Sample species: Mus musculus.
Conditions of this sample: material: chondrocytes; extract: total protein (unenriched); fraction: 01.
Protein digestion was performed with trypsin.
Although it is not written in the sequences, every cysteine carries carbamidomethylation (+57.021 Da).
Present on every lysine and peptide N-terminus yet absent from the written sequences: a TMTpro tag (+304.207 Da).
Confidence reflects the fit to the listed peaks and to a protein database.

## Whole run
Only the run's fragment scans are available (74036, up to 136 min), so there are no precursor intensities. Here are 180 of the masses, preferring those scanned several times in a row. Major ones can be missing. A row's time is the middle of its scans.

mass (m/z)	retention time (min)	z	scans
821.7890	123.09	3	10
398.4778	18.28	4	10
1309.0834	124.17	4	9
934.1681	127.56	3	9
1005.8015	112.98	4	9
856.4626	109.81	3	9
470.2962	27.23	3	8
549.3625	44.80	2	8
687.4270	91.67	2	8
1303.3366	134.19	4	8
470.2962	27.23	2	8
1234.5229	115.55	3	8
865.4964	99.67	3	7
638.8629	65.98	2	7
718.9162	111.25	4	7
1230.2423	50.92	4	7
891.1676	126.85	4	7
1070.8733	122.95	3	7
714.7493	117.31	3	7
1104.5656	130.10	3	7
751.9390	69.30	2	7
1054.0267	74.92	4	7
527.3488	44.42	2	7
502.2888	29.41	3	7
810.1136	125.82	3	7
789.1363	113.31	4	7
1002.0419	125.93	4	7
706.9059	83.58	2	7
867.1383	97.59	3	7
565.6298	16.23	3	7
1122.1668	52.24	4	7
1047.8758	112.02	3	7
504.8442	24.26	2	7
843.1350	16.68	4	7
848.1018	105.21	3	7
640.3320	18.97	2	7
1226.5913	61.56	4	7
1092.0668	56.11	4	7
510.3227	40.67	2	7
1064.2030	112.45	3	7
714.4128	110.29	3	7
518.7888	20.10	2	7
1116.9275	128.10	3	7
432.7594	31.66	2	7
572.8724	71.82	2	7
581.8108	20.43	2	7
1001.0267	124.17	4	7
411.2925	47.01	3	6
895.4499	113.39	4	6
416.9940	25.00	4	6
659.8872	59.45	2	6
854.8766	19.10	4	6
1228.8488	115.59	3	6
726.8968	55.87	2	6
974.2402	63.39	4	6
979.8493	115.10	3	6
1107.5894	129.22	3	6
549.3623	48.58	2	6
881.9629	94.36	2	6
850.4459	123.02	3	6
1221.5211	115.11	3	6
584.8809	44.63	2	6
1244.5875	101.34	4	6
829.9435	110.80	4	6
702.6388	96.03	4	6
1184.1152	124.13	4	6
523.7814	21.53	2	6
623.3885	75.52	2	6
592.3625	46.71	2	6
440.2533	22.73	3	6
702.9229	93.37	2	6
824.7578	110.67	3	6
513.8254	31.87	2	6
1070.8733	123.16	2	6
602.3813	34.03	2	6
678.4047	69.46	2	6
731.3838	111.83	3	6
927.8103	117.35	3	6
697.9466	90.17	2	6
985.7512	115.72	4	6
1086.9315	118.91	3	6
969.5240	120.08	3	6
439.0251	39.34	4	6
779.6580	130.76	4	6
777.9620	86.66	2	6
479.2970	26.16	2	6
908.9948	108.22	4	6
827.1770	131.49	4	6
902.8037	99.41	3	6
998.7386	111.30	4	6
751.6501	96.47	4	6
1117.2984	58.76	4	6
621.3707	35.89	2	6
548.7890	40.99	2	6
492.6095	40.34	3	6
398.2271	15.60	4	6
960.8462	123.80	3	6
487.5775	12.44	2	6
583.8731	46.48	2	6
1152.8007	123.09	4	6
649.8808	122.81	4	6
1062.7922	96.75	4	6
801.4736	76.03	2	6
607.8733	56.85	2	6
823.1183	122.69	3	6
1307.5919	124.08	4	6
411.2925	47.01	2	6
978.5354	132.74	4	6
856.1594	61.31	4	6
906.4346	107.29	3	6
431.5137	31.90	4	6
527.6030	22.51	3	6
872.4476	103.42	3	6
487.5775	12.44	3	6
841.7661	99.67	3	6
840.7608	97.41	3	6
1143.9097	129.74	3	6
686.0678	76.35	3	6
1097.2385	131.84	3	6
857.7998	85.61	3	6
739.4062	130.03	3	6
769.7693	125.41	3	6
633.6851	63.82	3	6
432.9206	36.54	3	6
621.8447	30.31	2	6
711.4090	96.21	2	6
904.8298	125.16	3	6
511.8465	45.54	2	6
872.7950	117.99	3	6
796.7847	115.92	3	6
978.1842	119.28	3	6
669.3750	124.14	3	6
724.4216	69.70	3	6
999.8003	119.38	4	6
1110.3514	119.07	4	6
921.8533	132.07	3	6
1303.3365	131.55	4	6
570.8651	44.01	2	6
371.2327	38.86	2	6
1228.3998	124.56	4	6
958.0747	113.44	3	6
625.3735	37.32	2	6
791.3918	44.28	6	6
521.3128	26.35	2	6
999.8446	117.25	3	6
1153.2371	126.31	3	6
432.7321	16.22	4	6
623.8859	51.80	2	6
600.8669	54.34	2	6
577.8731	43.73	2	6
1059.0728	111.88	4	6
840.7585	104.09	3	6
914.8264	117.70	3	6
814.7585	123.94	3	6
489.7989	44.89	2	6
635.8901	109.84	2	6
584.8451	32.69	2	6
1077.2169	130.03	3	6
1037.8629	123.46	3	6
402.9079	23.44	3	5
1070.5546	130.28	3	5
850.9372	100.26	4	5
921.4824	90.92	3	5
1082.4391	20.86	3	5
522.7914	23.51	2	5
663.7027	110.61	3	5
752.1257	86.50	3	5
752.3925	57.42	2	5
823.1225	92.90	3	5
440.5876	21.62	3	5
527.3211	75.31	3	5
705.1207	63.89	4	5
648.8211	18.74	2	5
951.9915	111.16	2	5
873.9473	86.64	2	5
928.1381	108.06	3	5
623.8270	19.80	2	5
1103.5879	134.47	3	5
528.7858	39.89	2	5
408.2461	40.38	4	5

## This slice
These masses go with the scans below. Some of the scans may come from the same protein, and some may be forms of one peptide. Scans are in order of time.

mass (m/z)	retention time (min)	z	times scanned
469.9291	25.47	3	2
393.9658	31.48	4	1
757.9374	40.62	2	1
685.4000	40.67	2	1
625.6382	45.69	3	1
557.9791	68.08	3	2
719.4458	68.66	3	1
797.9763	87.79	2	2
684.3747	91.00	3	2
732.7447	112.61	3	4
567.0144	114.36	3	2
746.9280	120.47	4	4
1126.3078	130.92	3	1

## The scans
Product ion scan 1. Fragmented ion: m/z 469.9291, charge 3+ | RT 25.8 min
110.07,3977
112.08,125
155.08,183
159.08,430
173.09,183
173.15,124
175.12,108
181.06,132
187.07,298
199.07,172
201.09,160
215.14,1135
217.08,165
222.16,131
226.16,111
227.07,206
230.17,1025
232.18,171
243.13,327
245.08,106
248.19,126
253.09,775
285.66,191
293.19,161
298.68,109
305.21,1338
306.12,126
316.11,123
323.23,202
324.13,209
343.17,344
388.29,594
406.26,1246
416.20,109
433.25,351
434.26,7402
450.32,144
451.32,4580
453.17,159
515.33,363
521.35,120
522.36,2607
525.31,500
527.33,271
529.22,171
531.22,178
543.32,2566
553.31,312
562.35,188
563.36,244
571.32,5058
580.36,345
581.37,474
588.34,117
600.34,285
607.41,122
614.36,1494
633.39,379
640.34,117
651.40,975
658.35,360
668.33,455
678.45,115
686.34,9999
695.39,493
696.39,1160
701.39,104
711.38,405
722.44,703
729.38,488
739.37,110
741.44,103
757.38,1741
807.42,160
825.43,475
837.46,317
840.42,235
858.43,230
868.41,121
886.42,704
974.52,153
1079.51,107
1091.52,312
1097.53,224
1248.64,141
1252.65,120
Assignments: y1 +K (451.32), y1²⁺ (226.16), y2 +A (522.36), y3 +E (651.40), y4 +A (722.44), y5 +D (837.46), y6 +H (974.52), b1 +E (434.26), b2 +H (571.32), b3 +D (686.34), b4 +A (757.38), b5 +E (886.42), y3-H2O (633.39), b2-H2O (553.31), b3-H2O (668.33), b4-H2O (739.37), b5-H2O (868.41), a1 (406.26), a2 (543.32), a3 (658.35), a4 (729.38), a5 (858.43), DA-CO internal (159.08), AE-CO internal (173.09), DA internal (187.07), AE internal (201.09), HD internal (253.09), DAE internal (316.11), HDA internal (324.13), HDAE internal (453.17), imm. H (110.07), cleaved tag (305.21)
Best match: EHDAEAK
Probability: 99%

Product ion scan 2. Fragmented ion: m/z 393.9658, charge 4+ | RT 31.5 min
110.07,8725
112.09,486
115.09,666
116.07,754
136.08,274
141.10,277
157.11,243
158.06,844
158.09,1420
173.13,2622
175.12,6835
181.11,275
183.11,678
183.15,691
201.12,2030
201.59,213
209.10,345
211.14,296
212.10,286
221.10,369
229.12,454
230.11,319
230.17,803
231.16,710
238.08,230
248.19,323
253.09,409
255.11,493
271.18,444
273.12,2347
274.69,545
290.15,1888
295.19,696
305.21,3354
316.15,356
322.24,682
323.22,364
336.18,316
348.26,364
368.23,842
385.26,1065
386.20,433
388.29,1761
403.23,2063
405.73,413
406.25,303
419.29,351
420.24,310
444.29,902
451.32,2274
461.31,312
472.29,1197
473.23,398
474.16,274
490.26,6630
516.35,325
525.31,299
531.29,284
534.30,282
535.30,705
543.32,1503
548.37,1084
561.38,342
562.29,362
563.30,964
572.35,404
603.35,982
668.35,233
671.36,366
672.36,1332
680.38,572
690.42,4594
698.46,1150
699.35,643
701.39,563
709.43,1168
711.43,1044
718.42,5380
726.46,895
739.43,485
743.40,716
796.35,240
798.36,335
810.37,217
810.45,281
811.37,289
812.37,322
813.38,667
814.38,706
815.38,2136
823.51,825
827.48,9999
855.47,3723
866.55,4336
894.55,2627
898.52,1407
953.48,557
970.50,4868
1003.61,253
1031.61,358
Assignments: y1 +R (175.12), y2 +D (290.15), y3 +L (403.23), y4 +S (490.26), y5 +I (603.35), b1 +R (461.31), b1²⁺ (231.16), b2²⁺ +Q (295.19), b3 +E (718.42), b4 +H (855.47), b5 +D (970.50), y1-H2O (157.11), y1-NH3 (158.09), y2-NH3 (273.12), y3-NH3 (386.20), y4-NH3 (473.23), b2-NH3 (572.35), b3-NH3 (701.39), b5-NH3 (953.48), a2 (561.38), a3 (690.42), a4 (827.48), IS-CO internal (173.13), IS-H2O internal (183.11), IS internal (201.12), DI internal (229.12), HD internal (253.09), DIS internal (316.15), imm. H (110.07), imm. R-NH3 (112.09), cleaved tag (305.21)
Best match: RQEHDISLDR
Probability: 99%
Another precursor seems to contribute: RPPAPAHASPIR (4+, m/z 394.24): y3 (385.26), y4 (472.29), y5 (543.32), y6 (680.38), b4 (726.46), b5 (823.51), b6 (894.55), b7 (1031.61)

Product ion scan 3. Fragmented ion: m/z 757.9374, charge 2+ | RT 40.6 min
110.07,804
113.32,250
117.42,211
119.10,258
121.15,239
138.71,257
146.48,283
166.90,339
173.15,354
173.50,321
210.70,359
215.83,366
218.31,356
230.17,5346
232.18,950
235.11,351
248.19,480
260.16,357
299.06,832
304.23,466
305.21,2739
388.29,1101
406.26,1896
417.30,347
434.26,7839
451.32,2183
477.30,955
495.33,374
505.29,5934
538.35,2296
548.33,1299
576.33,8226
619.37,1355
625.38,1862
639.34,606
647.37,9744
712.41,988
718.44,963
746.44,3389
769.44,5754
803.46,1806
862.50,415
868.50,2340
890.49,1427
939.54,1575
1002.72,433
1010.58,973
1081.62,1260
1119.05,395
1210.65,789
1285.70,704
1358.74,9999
Assignments: y1 +K (451.32), y2 +S (538.35), y3 +S (625.38), y4 +S (712.41), y5 +G (769.44), y6 +V (868.50), y7 +A (939.54), y8 +A (1010.58), y9 +A (1081.62), b1 +E (434.26), b2 +A (505.29), b3 +A (576.33), b4 +A (647.37), b5 +V (746.44), b6 +G (803.46), b7 +S (890.49), a1 (406.26), a2 (477.30), a3 (548.33), a4 (619.37), a5 (718.44), a7 (862.50), cleaved tag (305.21)
Best match: EAAAVGSSSK
Probability: 99%

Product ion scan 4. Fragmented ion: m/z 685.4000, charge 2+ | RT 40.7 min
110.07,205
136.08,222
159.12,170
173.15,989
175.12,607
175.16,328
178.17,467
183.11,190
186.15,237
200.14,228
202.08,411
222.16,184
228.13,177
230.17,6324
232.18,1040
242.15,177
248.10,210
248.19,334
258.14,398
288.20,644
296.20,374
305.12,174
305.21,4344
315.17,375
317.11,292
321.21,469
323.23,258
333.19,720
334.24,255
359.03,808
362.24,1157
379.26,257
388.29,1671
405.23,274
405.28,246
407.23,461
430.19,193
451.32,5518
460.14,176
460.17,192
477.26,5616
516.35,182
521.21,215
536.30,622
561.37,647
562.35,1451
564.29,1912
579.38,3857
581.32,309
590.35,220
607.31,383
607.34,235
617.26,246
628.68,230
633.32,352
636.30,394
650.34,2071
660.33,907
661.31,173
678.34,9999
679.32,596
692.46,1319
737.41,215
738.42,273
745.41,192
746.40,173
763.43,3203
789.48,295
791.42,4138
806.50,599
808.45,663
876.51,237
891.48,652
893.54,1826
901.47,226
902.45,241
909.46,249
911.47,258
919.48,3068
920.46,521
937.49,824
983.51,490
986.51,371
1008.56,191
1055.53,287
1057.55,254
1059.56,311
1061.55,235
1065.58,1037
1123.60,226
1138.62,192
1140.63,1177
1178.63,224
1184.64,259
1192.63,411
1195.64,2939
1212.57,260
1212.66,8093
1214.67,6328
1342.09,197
Assignments: y1 +K (451.32), y2 +Q (579.38), y3 +I (692.46), y4 +N (806.50), y5 +S (893.54), y6 +D (1008.56), b1 +G (362.24), b2 +D (477.26), b3 +S (564.29), b4 +N (678.34), b5 +I (791.42), b6 +Q (919.48), y2-H2O (561.37), y2-NH3 (562.35), y4-NH3 (789.48), y5-NH3 (876.51), b4-H2O (660.33), b4-NH3 (661.31), b6-H2O (901.47), b6-NH3 (902.45), a1 (334.24), a3 (536.30), a4 (650.34), a5 (763.43), a6 (891.48), NI-CO internal (200.14), SN internal (202.08), NI internal (228.13), IQ internal (242.15), SNI internal (315.17), DSN internal (317.11), DSNI internal (430.19), cleaved tag (305.21)
Best match: GDSNIQK
Probability: 99%

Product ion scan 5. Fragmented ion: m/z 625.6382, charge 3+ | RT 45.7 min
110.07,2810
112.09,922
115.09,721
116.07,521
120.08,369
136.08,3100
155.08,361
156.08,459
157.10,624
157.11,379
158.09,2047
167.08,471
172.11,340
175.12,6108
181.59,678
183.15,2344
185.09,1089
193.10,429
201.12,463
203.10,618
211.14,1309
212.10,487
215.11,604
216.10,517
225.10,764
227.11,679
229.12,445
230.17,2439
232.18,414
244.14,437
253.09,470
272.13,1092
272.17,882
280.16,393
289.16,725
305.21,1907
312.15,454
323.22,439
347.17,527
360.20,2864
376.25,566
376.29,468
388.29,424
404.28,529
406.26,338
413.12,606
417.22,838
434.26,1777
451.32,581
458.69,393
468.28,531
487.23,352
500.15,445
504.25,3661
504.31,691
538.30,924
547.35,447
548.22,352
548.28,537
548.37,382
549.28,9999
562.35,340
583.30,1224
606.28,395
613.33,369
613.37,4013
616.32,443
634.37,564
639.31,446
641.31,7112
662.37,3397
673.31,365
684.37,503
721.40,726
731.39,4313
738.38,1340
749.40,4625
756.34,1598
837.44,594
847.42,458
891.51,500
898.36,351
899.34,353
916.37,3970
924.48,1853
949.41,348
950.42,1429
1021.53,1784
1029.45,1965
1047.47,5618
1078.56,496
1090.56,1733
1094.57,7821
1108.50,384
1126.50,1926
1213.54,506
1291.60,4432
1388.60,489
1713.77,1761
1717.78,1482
Assignments: y1 +R (175.12), y2 +N (289.16), y3 +Q (417.22), y4 +S (504.25), y5 +H (641.31), y6 +D (756.34), y7 +C (916.37), y7²⁺ (458.69), y8 +I (1029.45), y9 +P (1126.50), y10 +S (1213.54), b1 +E (434.26), b2 +D (549.28), b3 +L (662.37), b4 +S (749.40), y1-H2O (157.11), y1-NH3 (158.09), y2-NH3 (272.13), y4-NH3 (487.23), y5-H2O²⁺ (312.15), y7-H2O (898.36), y7-NH3 (899.34), y9-H2O (1108.50), b4-H2O (731.39), a1 (406.26), a3 (634.37), a4 (721.40), SP-CO internal (157.10), SP-H2O internal (167.08), PI-CO internal (183.15), SP internal (185.09), LS internal (201.12), PI internal (211.14), SQ internal (216.10), HS internal (225.10), DL internal (229.12), DH internal (253.09), CDH internal (413.12), CDHS internal (500.15), imm. H (110.07), imm. R-NH3 (112.09), cleaved tag (305.21)
Best match: EDLSPICDHSQNR
Probability: 99%
Another precursor seems to contribute: VTGTLDANR (2+, m/z 625.85): y3 (360.20), b3 (562.35), y8 (847.42), b6 (891.51)

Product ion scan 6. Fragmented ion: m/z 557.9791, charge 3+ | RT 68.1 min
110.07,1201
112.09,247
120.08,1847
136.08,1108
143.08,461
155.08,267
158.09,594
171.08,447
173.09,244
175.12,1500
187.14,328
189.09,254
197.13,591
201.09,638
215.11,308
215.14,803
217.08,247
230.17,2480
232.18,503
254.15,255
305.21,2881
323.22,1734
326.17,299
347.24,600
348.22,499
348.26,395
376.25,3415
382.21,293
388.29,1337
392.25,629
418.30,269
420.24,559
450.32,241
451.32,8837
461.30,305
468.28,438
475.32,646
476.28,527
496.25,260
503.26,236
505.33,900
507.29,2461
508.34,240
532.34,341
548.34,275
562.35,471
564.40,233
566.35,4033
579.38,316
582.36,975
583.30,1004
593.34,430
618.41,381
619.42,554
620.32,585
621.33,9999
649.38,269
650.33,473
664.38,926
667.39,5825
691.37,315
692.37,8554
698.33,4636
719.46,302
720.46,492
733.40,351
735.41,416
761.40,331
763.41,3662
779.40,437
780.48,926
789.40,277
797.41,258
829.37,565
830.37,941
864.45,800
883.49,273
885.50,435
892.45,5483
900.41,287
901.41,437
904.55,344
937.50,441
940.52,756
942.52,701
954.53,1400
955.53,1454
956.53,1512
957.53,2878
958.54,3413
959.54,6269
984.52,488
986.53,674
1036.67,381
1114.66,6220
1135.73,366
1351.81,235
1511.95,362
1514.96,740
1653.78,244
Assignments: y1 +K (451.32), y2 +D (566.35), y3 +T (667.39), y4 +I (780.48), b1 +A (376.25), b2 +M (507.29), b3 +N (621.33), b4 +A (692.37), b5 +A (763.41), b6 +E (892.45), y2-H2O (548.34), y3-H2O (649.38), a1 (348.26), a3 (593.34), a4 (664.38), a5 (735.41), a6 (864.45), AA internal (143.08), AE-CO internal (173.09), IT-CO internal (187.14), TD-CO internal (189.09), IT-H2O internal (197.13), AE internal (201.09), IT internal (215.14), TD internal (217.08), cleaved tag (305.21)
Best match: AMNAAEITDK
Probability: 99%

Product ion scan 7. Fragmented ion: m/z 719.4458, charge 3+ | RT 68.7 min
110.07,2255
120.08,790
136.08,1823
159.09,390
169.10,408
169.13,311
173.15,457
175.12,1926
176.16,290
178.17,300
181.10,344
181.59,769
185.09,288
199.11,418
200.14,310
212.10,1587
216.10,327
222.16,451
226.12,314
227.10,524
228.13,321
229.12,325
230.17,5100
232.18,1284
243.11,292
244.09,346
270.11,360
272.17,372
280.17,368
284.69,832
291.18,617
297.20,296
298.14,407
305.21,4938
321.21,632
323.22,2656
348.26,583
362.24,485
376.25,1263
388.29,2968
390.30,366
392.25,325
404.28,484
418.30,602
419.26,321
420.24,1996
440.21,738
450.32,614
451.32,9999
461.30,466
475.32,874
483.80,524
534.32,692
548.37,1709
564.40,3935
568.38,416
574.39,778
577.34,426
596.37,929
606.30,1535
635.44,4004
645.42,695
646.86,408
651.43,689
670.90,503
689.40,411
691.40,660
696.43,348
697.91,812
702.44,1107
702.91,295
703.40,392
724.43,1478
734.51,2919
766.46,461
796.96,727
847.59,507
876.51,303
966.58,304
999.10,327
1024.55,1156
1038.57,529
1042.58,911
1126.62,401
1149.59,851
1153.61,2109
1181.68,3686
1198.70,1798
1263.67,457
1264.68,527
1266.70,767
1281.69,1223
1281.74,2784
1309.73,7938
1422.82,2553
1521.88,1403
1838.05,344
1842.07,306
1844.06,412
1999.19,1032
Assignments: y1 +K (451.32), y2 +I (564.40), y3 +A (635.44), y4 +V (734.51), y5 +I (847.59), b1 +D (420.24), b3 +KN (966.58), b3²⁺ (483.80), b4²⁺ +T (534.32), b5 +N (1181.68), b6 +Q (1309.73), b7 +I (1422.82), b8 +V (1521.88), b9²⁺ +A (796.96), b6-NH3²⁺ (646.86), b7-H2O²⁺ (702.91), b7-NH3²⁺ (703.40), a1 (392.25), a6 (1281.74), cleaved tag (305.21)
Best match: DKNTNQIVAIK
Probability: 99%

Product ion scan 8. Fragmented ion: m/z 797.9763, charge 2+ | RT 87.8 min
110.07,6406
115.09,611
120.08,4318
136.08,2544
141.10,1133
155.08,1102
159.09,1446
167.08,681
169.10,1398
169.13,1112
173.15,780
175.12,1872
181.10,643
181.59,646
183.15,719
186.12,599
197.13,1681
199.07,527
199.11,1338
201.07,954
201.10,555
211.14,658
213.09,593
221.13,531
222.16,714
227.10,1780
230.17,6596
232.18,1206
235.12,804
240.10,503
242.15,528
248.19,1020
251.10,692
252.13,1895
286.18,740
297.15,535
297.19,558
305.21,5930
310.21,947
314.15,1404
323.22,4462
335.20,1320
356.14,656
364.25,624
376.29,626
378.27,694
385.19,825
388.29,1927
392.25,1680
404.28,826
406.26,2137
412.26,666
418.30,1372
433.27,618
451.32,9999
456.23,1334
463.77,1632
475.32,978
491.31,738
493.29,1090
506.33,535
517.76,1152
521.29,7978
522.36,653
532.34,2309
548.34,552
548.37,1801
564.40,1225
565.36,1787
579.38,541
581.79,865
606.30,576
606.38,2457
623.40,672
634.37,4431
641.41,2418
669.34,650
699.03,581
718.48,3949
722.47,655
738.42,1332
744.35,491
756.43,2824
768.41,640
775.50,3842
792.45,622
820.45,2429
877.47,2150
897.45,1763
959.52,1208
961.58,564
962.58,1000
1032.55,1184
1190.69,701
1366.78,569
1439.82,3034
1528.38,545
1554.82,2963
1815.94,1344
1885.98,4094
Assignments: y1 +K (451.32), y2 +L (564.40), y4 +PG (718.48), y5 +G (775.50), y6 +W (961.58), b1 +S (392.25), b2 +E (521.29), b3 +I (634.37), b4 +W (820.45), b5 +G (877.47), a1 (364.25), a2 (493.29), a3 (606.38), a4 (792.45), imm. W (159.09), cleaved tag (305.21)
Best match: SEIWGPGLK
Probability: 99%

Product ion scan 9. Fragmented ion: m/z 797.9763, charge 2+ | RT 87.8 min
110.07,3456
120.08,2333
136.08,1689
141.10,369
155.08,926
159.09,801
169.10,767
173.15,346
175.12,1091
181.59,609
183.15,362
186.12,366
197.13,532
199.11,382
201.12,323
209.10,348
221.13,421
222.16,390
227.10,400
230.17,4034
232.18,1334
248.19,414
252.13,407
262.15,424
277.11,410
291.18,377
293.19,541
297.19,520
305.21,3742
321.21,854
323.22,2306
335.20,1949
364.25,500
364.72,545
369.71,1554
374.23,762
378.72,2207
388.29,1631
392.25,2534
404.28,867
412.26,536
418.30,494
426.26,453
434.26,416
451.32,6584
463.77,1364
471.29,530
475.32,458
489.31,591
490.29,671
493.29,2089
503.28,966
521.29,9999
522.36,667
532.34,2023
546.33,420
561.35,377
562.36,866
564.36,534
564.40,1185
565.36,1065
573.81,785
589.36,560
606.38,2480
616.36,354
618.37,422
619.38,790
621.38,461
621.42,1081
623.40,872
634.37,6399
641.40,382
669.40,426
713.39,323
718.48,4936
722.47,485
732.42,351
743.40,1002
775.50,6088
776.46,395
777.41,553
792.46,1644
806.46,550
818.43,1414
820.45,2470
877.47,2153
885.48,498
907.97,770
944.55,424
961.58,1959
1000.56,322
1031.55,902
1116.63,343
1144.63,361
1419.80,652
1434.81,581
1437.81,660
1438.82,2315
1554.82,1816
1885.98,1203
Same precursor as scan 8 and at about the same time. The peaks in common include that scan's b3, b4, b5, y1, y2, y4, y5 and y6.
Assignments: y1 +K (451.32), y2 +L (564.40), y3 +G (621.42), y4 +P (718.48), y5 +G (775.50), y6 +W (961.58), b1 +S (392.25), b2 +E (521.29), b3 +I (634.37), b4 +W (820.45), b5 +G (877.47), b7 +PG (1031.55), b8 +L (1144.63), y6-NH3 (944.55), b2-H2O (503.28), b3-H2O (616.36), a1 (364.25), a2 (493.29), a3 (606.38), a4 (792.46), a8 (1116.63), GP internal (155.08), imm. W (159.09), cleaved tag (305.21)
Best match: SEIWGPGLK
Probability: 99%

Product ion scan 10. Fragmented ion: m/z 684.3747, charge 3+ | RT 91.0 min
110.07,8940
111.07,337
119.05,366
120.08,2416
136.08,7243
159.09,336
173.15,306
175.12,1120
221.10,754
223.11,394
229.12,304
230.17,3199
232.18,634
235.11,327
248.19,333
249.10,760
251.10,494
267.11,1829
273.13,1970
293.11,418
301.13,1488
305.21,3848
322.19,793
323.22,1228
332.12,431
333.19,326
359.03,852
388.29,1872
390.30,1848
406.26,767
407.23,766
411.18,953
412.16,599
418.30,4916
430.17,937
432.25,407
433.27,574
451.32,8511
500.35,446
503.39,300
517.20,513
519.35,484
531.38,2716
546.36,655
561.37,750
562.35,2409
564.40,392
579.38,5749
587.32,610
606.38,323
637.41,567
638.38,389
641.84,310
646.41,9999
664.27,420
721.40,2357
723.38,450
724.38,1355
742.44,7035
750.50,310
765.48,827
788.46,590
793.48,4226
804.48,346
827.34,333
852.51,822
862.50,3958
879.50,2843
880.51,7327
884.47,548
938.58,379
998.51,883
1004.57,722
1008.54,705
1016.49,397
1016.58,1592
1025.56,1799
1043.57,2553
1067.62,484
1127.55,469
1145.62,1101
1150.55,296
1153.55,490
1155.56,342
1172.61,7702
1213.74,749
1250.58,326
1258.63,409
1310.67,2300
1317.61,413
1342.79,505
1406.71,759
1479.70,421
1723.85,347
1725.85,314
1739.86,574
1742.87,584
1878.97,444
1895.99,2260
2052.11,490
Assignments: y1 +K (451.32), y2 +Q (579.38), y3 +Y (742.44), y4 +H (879.50), y5 +E (1008.54), y7 +SY (1258.63), b1 +L (418.30), b2 +L (531.38), b3 +D (646.41), b4 +F (793.48), b5 +S (880.51), b6 +Y (1043.57), b7 +E (1172.61), y2-H2O (561.37), y2-NH3 (562.35), b5-H2O (862.50), b6-H2O (1025.56), a1 (390.30), a2 (503.39), a4 (765.48), a5 (852.51), SY-CO internal (223.11), LD internal (229.12), FS internal (235.11), EH-H2O internal (249.10), SY internal (251.10), EH internal (267.11), HY-CO internal (273.13), YE internal (293.11), HY internal (301.13), YEH-H2O internal (412.16), YEH internal (430.17), SYEH internal (517.20), imm. H (110.07), imm. F (120.08), imm. Y (136.08), cleaved tag (305.21)
Best match: LLDFSYEHYQK
Probability: 99%

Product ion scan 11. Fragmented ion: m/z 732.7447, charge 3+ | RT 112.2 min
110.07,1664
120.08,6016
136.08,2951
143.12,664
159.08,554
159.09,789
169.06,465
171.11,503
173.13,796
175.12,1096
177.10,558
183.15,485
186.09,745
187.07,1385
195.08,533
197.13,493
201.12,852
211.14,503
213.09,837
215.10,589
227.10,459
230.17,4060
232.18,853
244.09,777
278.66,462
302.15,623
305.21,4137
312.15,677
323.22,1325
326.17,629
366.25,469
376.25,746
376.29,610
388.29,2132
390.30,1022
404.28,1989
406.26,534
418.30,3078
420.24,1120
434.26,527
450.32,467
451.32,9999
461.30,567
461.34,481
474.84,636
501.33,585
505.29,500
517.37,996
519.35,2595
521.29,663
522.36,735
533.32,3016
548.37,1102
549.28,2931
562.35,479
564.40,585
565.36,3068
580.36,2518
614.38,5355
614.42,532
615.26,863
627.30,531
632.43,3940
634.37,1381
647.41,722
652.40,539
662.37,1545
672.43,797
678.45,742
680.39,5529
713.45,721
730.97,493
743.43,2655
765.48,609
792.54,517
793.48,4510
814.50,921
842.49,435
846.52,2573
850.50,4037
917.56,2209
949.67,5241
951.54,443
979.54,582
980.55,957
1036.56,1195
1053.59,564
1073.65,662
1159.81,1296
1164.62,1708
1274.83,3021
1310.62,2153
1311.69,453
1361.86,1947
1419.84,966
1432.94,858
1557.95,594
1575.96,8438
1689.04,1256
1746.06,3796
Assignments: y1 +K (451.32), y2 +Y (614.38), y3 +V (713.45), y4 +T (814.50), b1 +L (418.30), b2 +D (533.32), b3 +F (680.39), b4 +L (793.48), b5 +G (850.50), b6 +E (979.54), b7 +G (1036.56), b8 +Q (1164.62), b9 +F (1311.69), a1 (390.30), a3 (652.40), a4 (765.48), a6 (951.54), GEG internal (244.09), imm. F (120.08), imm. Y (136.08), cleaved tag (305.21)
Best match: LDFLGEGQFATVYK
Probability: 99%

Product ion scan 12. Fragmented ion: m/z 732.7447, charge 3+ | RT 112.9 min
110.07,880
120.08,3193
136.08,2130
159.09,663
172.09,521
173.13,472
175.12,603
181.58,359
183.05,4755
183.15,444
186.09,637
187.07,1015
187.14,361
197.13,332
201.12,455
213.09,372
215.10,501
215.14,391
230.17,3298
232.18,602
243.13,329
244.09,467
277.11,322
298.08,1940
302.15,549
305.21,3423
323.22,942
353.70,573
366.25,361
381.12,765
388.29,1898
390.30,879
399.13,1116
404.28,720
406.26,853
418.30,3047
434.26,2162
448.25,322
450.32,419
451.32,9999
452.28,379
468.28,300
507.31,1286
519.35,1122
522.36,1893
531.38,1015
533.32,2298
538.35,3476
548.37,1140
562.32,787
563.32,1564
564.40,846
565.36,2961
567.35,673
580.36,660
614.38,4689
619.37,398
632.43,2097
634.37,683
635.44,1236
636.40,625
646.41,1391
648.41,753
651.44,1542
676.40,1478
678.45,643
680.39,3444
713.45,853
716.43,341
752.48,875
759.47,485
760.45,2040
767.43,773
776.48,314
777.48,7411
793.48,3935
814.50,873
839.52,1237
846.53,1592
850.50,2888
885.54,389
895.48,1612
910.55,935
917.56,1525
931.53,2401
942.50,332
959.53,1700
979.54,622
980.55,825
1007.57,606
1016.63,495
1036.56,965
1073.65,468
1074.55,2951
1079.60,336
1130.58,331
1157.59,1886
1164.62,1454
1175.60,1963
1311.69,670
Same precursor as scan 11. The peaks in common include scan 11's b6, b7, b8, b9, y1, y2, y3 and y4.
Assignments: y1 +K (451.32), y2 +Y (614.38), y3 +V (713.45), y4 +T (814.50), y5 +A (885.54), b1 +L (418.30), b2 +D (533.32), b3 +F (680.39), b4 +L (793.48), b5 +G (850.50), b6 +E (979.54), b7 +G (1036.56), b8 +Q (1164.62), b9 +F (1311.69), a1 (390.30), GEG internal (244.09), imm. F (120.08), imm. Y (136.08), cleaved tag (305.21)
Best match: LDFLGEGQFATVYK
Probability: 99%

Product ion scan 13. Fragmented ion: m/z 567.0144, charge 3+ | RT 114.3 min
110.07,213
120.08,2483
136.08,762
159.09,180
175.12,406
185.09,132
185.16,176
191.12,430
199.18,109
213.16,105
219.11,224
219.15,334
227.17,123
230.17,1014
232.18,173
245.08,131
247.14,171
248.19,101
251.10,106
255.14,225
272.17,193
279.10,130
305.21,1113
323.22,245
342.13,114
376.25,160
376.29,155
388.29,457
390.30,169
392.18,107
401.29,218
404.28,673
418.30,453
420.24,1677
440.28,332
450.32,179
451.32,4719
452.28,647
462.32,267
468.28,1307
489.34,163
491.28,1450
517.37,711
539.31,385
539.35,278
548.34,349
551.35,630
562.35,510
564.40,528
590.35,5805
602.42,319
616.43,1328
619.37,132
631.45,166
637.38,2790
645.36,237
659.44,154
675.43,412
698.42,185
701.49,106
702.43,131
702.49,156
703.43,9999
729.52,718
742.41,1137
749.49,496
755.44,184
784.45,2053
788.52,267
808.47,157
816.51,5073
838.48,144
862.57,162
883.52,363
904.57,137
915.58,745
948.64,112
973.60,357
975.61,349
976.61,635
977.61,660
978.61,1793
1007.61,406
Assignments: y1 +K (451.32), y3 +AN[Deamidated] (637.38), y4 +F (784.45), y5 +V (883.52), b1 +D (420.24), b2 +A (491.28), b3 +V (590.35), b4 +L (703.43), b5 +L (816.51), b6 +V (915.58), y2-H2O (548.34), y3-H2O (619.37), a3 (562.35), a4 (675.43), a5 (788.52), VL-CO internal (185.16), FA-CO internal (191.12), LL-CO internal (199.18), VL internal (213.16), FA internal (219.11), VF-CO internal (219.15), LL internal (227.17), VF internal (247.14), imm. F (120.08), cleaved tag (305.21)
Best match: DAVLLVFAN[Deamidated]K
Probability: 98%

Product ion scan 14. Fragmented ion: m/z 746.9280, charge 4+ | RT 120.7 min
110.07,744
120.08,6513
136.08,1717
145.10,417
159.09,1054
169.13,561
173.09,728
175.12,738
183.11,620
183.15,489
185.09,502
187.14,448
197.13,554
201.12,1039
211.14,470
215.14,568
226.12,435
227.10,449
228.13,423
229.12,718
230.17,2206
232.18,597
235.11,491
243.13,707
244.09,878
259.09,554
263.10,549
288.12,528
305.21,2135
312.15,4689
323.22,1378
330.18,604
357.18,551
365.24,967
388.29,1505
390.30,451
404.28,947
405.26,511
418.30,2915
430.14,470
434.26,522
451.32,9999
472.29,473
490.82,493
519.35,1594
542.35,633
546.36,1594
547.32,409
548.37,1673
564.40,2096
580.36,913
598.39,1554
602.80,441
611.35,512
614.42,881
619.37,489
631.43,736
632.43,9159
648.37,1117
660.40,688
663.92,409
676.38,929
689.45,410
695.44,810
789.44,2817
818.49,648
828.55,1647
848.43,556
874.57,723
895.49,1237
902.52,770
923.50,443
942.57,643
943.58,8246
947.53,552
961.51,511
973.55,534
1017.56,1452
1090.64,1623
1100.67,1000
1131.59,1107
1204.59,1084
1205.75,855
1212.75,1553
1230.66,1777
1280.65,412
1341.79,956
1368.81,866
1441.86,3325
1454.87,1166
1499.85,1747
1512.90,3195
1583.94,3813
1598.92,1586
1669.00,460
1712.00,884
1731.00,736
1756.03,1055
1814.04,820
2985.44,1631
Assignments: y1 +K (451.32), y2 +F (598.39), b2 +KH (874.57), b4 +PE (1100.67), b5³⁺ +L (405.26), b6²⁺ +I (663.92), b7 +D (1441.86), b8 +A (1512.90), b9 +A (1583.94), b10 +F (1731.00), b11³⁺ +T (611.35), b12²⁺ +N (973.55), b11-H2O (1814.04), imm. H (110.07), imm. F (120.08), cleaved tag (305.21)
Best match: KHPELIDAAFTNFFFFK
Probability: 99%

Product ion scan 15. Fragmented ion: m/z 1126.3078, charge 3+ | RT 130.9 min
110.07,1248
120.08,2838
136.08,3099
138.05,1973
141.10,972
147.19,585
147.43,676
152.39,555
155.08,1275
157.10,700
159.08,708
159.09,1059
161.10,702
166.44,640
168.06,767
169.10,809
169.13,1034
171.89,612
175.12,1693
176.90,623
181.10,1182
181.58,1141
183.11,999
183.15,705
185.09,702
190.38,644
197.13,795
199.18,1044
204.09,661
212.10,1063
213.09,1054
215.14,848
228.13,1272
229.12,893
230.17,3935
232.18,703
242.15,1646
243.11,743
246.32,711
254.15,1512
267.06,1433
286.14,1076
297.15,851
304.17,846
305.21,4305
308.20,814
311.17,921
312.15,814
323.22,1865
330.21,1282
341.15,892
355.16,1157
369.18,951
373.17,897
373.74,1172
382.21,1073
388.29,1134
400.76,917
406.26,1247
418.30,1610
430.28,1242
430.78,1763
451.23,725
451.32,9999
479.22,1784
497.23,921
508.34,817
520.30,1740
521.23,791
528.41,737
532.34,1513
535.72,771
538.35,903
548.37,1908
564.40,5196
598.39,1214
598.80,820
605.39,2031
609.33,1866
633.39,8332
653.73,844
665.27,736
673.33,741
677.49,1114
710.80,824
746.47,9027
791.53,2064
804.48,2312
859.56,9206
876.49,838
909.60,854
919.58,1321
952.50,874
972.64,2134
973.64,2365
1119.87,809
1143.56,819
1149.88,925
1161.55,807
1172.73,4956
Assignments: y1 +K (451.32), y2 +L (564.40), y3 +I (677.49), y4 +N (791.53), y5 +Q (919.58), y8 +PGV (1172.73), b1 +T (406.26), b2 +N (520.30), b3 +I (633.39), b4 +I (746.47), b5 +L (859.56), b6 +L (972.64), a3 (605.39), GVP internal (254.15), LGD internal (286.14), GVPG internal (311.17), DGVP internal (369.18), LGDS internal (373.17), PGVQ internal (382.21), PGVQNI internal (609.33), cleaved tag (305.21), b6+i (973.64)
Best match: TNIILLGDSIGDLTMADGVPGVQNILK at M+1
Probability: 99%

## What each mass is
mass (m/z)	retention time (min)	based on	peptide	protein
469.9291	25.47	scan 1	EHDAEAK	Poglut2
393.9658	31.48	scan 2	RQEHDISLDR	Sympk
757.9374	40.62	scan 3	EAAAVGSSSK	Sympk
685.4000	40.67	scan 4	GDSNIQK	Ptpn2
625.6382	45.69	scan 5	EDLSPICDHSQNR	Ptpn2
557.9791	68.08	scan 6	AMNAAEITDK	Arf1 (or a close relative)
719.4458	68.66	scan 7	DKNTNQIVAIK	Cdk7
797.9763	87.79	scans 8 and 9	SEIWGPGLK	Poglut2
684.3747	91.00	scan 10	LLDFSYEHYQK	Ncln
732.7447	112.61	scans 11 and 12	LDFLGEGQFATVYK	Cdk7
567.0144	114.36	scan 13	DAVLLVFAN[Deamidated]K	Arf1 (or a close relative)
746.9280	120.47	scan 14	KHPELIDAAFTNFFFFK	Poglut2
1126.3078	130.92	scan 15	TNIILLGDSIGDLTMADGVPGVQNILK at M+1	Nt5c3b

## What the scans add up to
- Scans 1, 8, 9 and 14: 3 peptides of Protein O-glucosyltransferase 2 (Poglut2, Q9JHP7). These scans cover residues 32-40, 325-341 and 427-433 of its 502 residues.
- Scans 2 and 3: 2 peptides of Symplekin (Sympk, Q80X82). These scans cover residues 206-215 and 1247-1256 of its 1288 residues.
- Scans 4 and 5: 2 peptides of Tyrosine-protein phosphatase non-receptor type 2 (Ptpn2, Q06180). These scans cover residues 281-287 and 295-307 of its 406 residues.
- Scans 6 and 13: 2 peptides of ADP-ribosylation factor 1 (Arf1, P84078). These scans cover residues 118-127 and 133-142 of its 181 residues. Each could also come from a close relative.
- Scans 7, 11 and 12: 2 peptides of Cyclin-dependent kinase 7 (Cdk7, Q03147). These scans cover residues 15-28 and 31-41 of its 346 residues.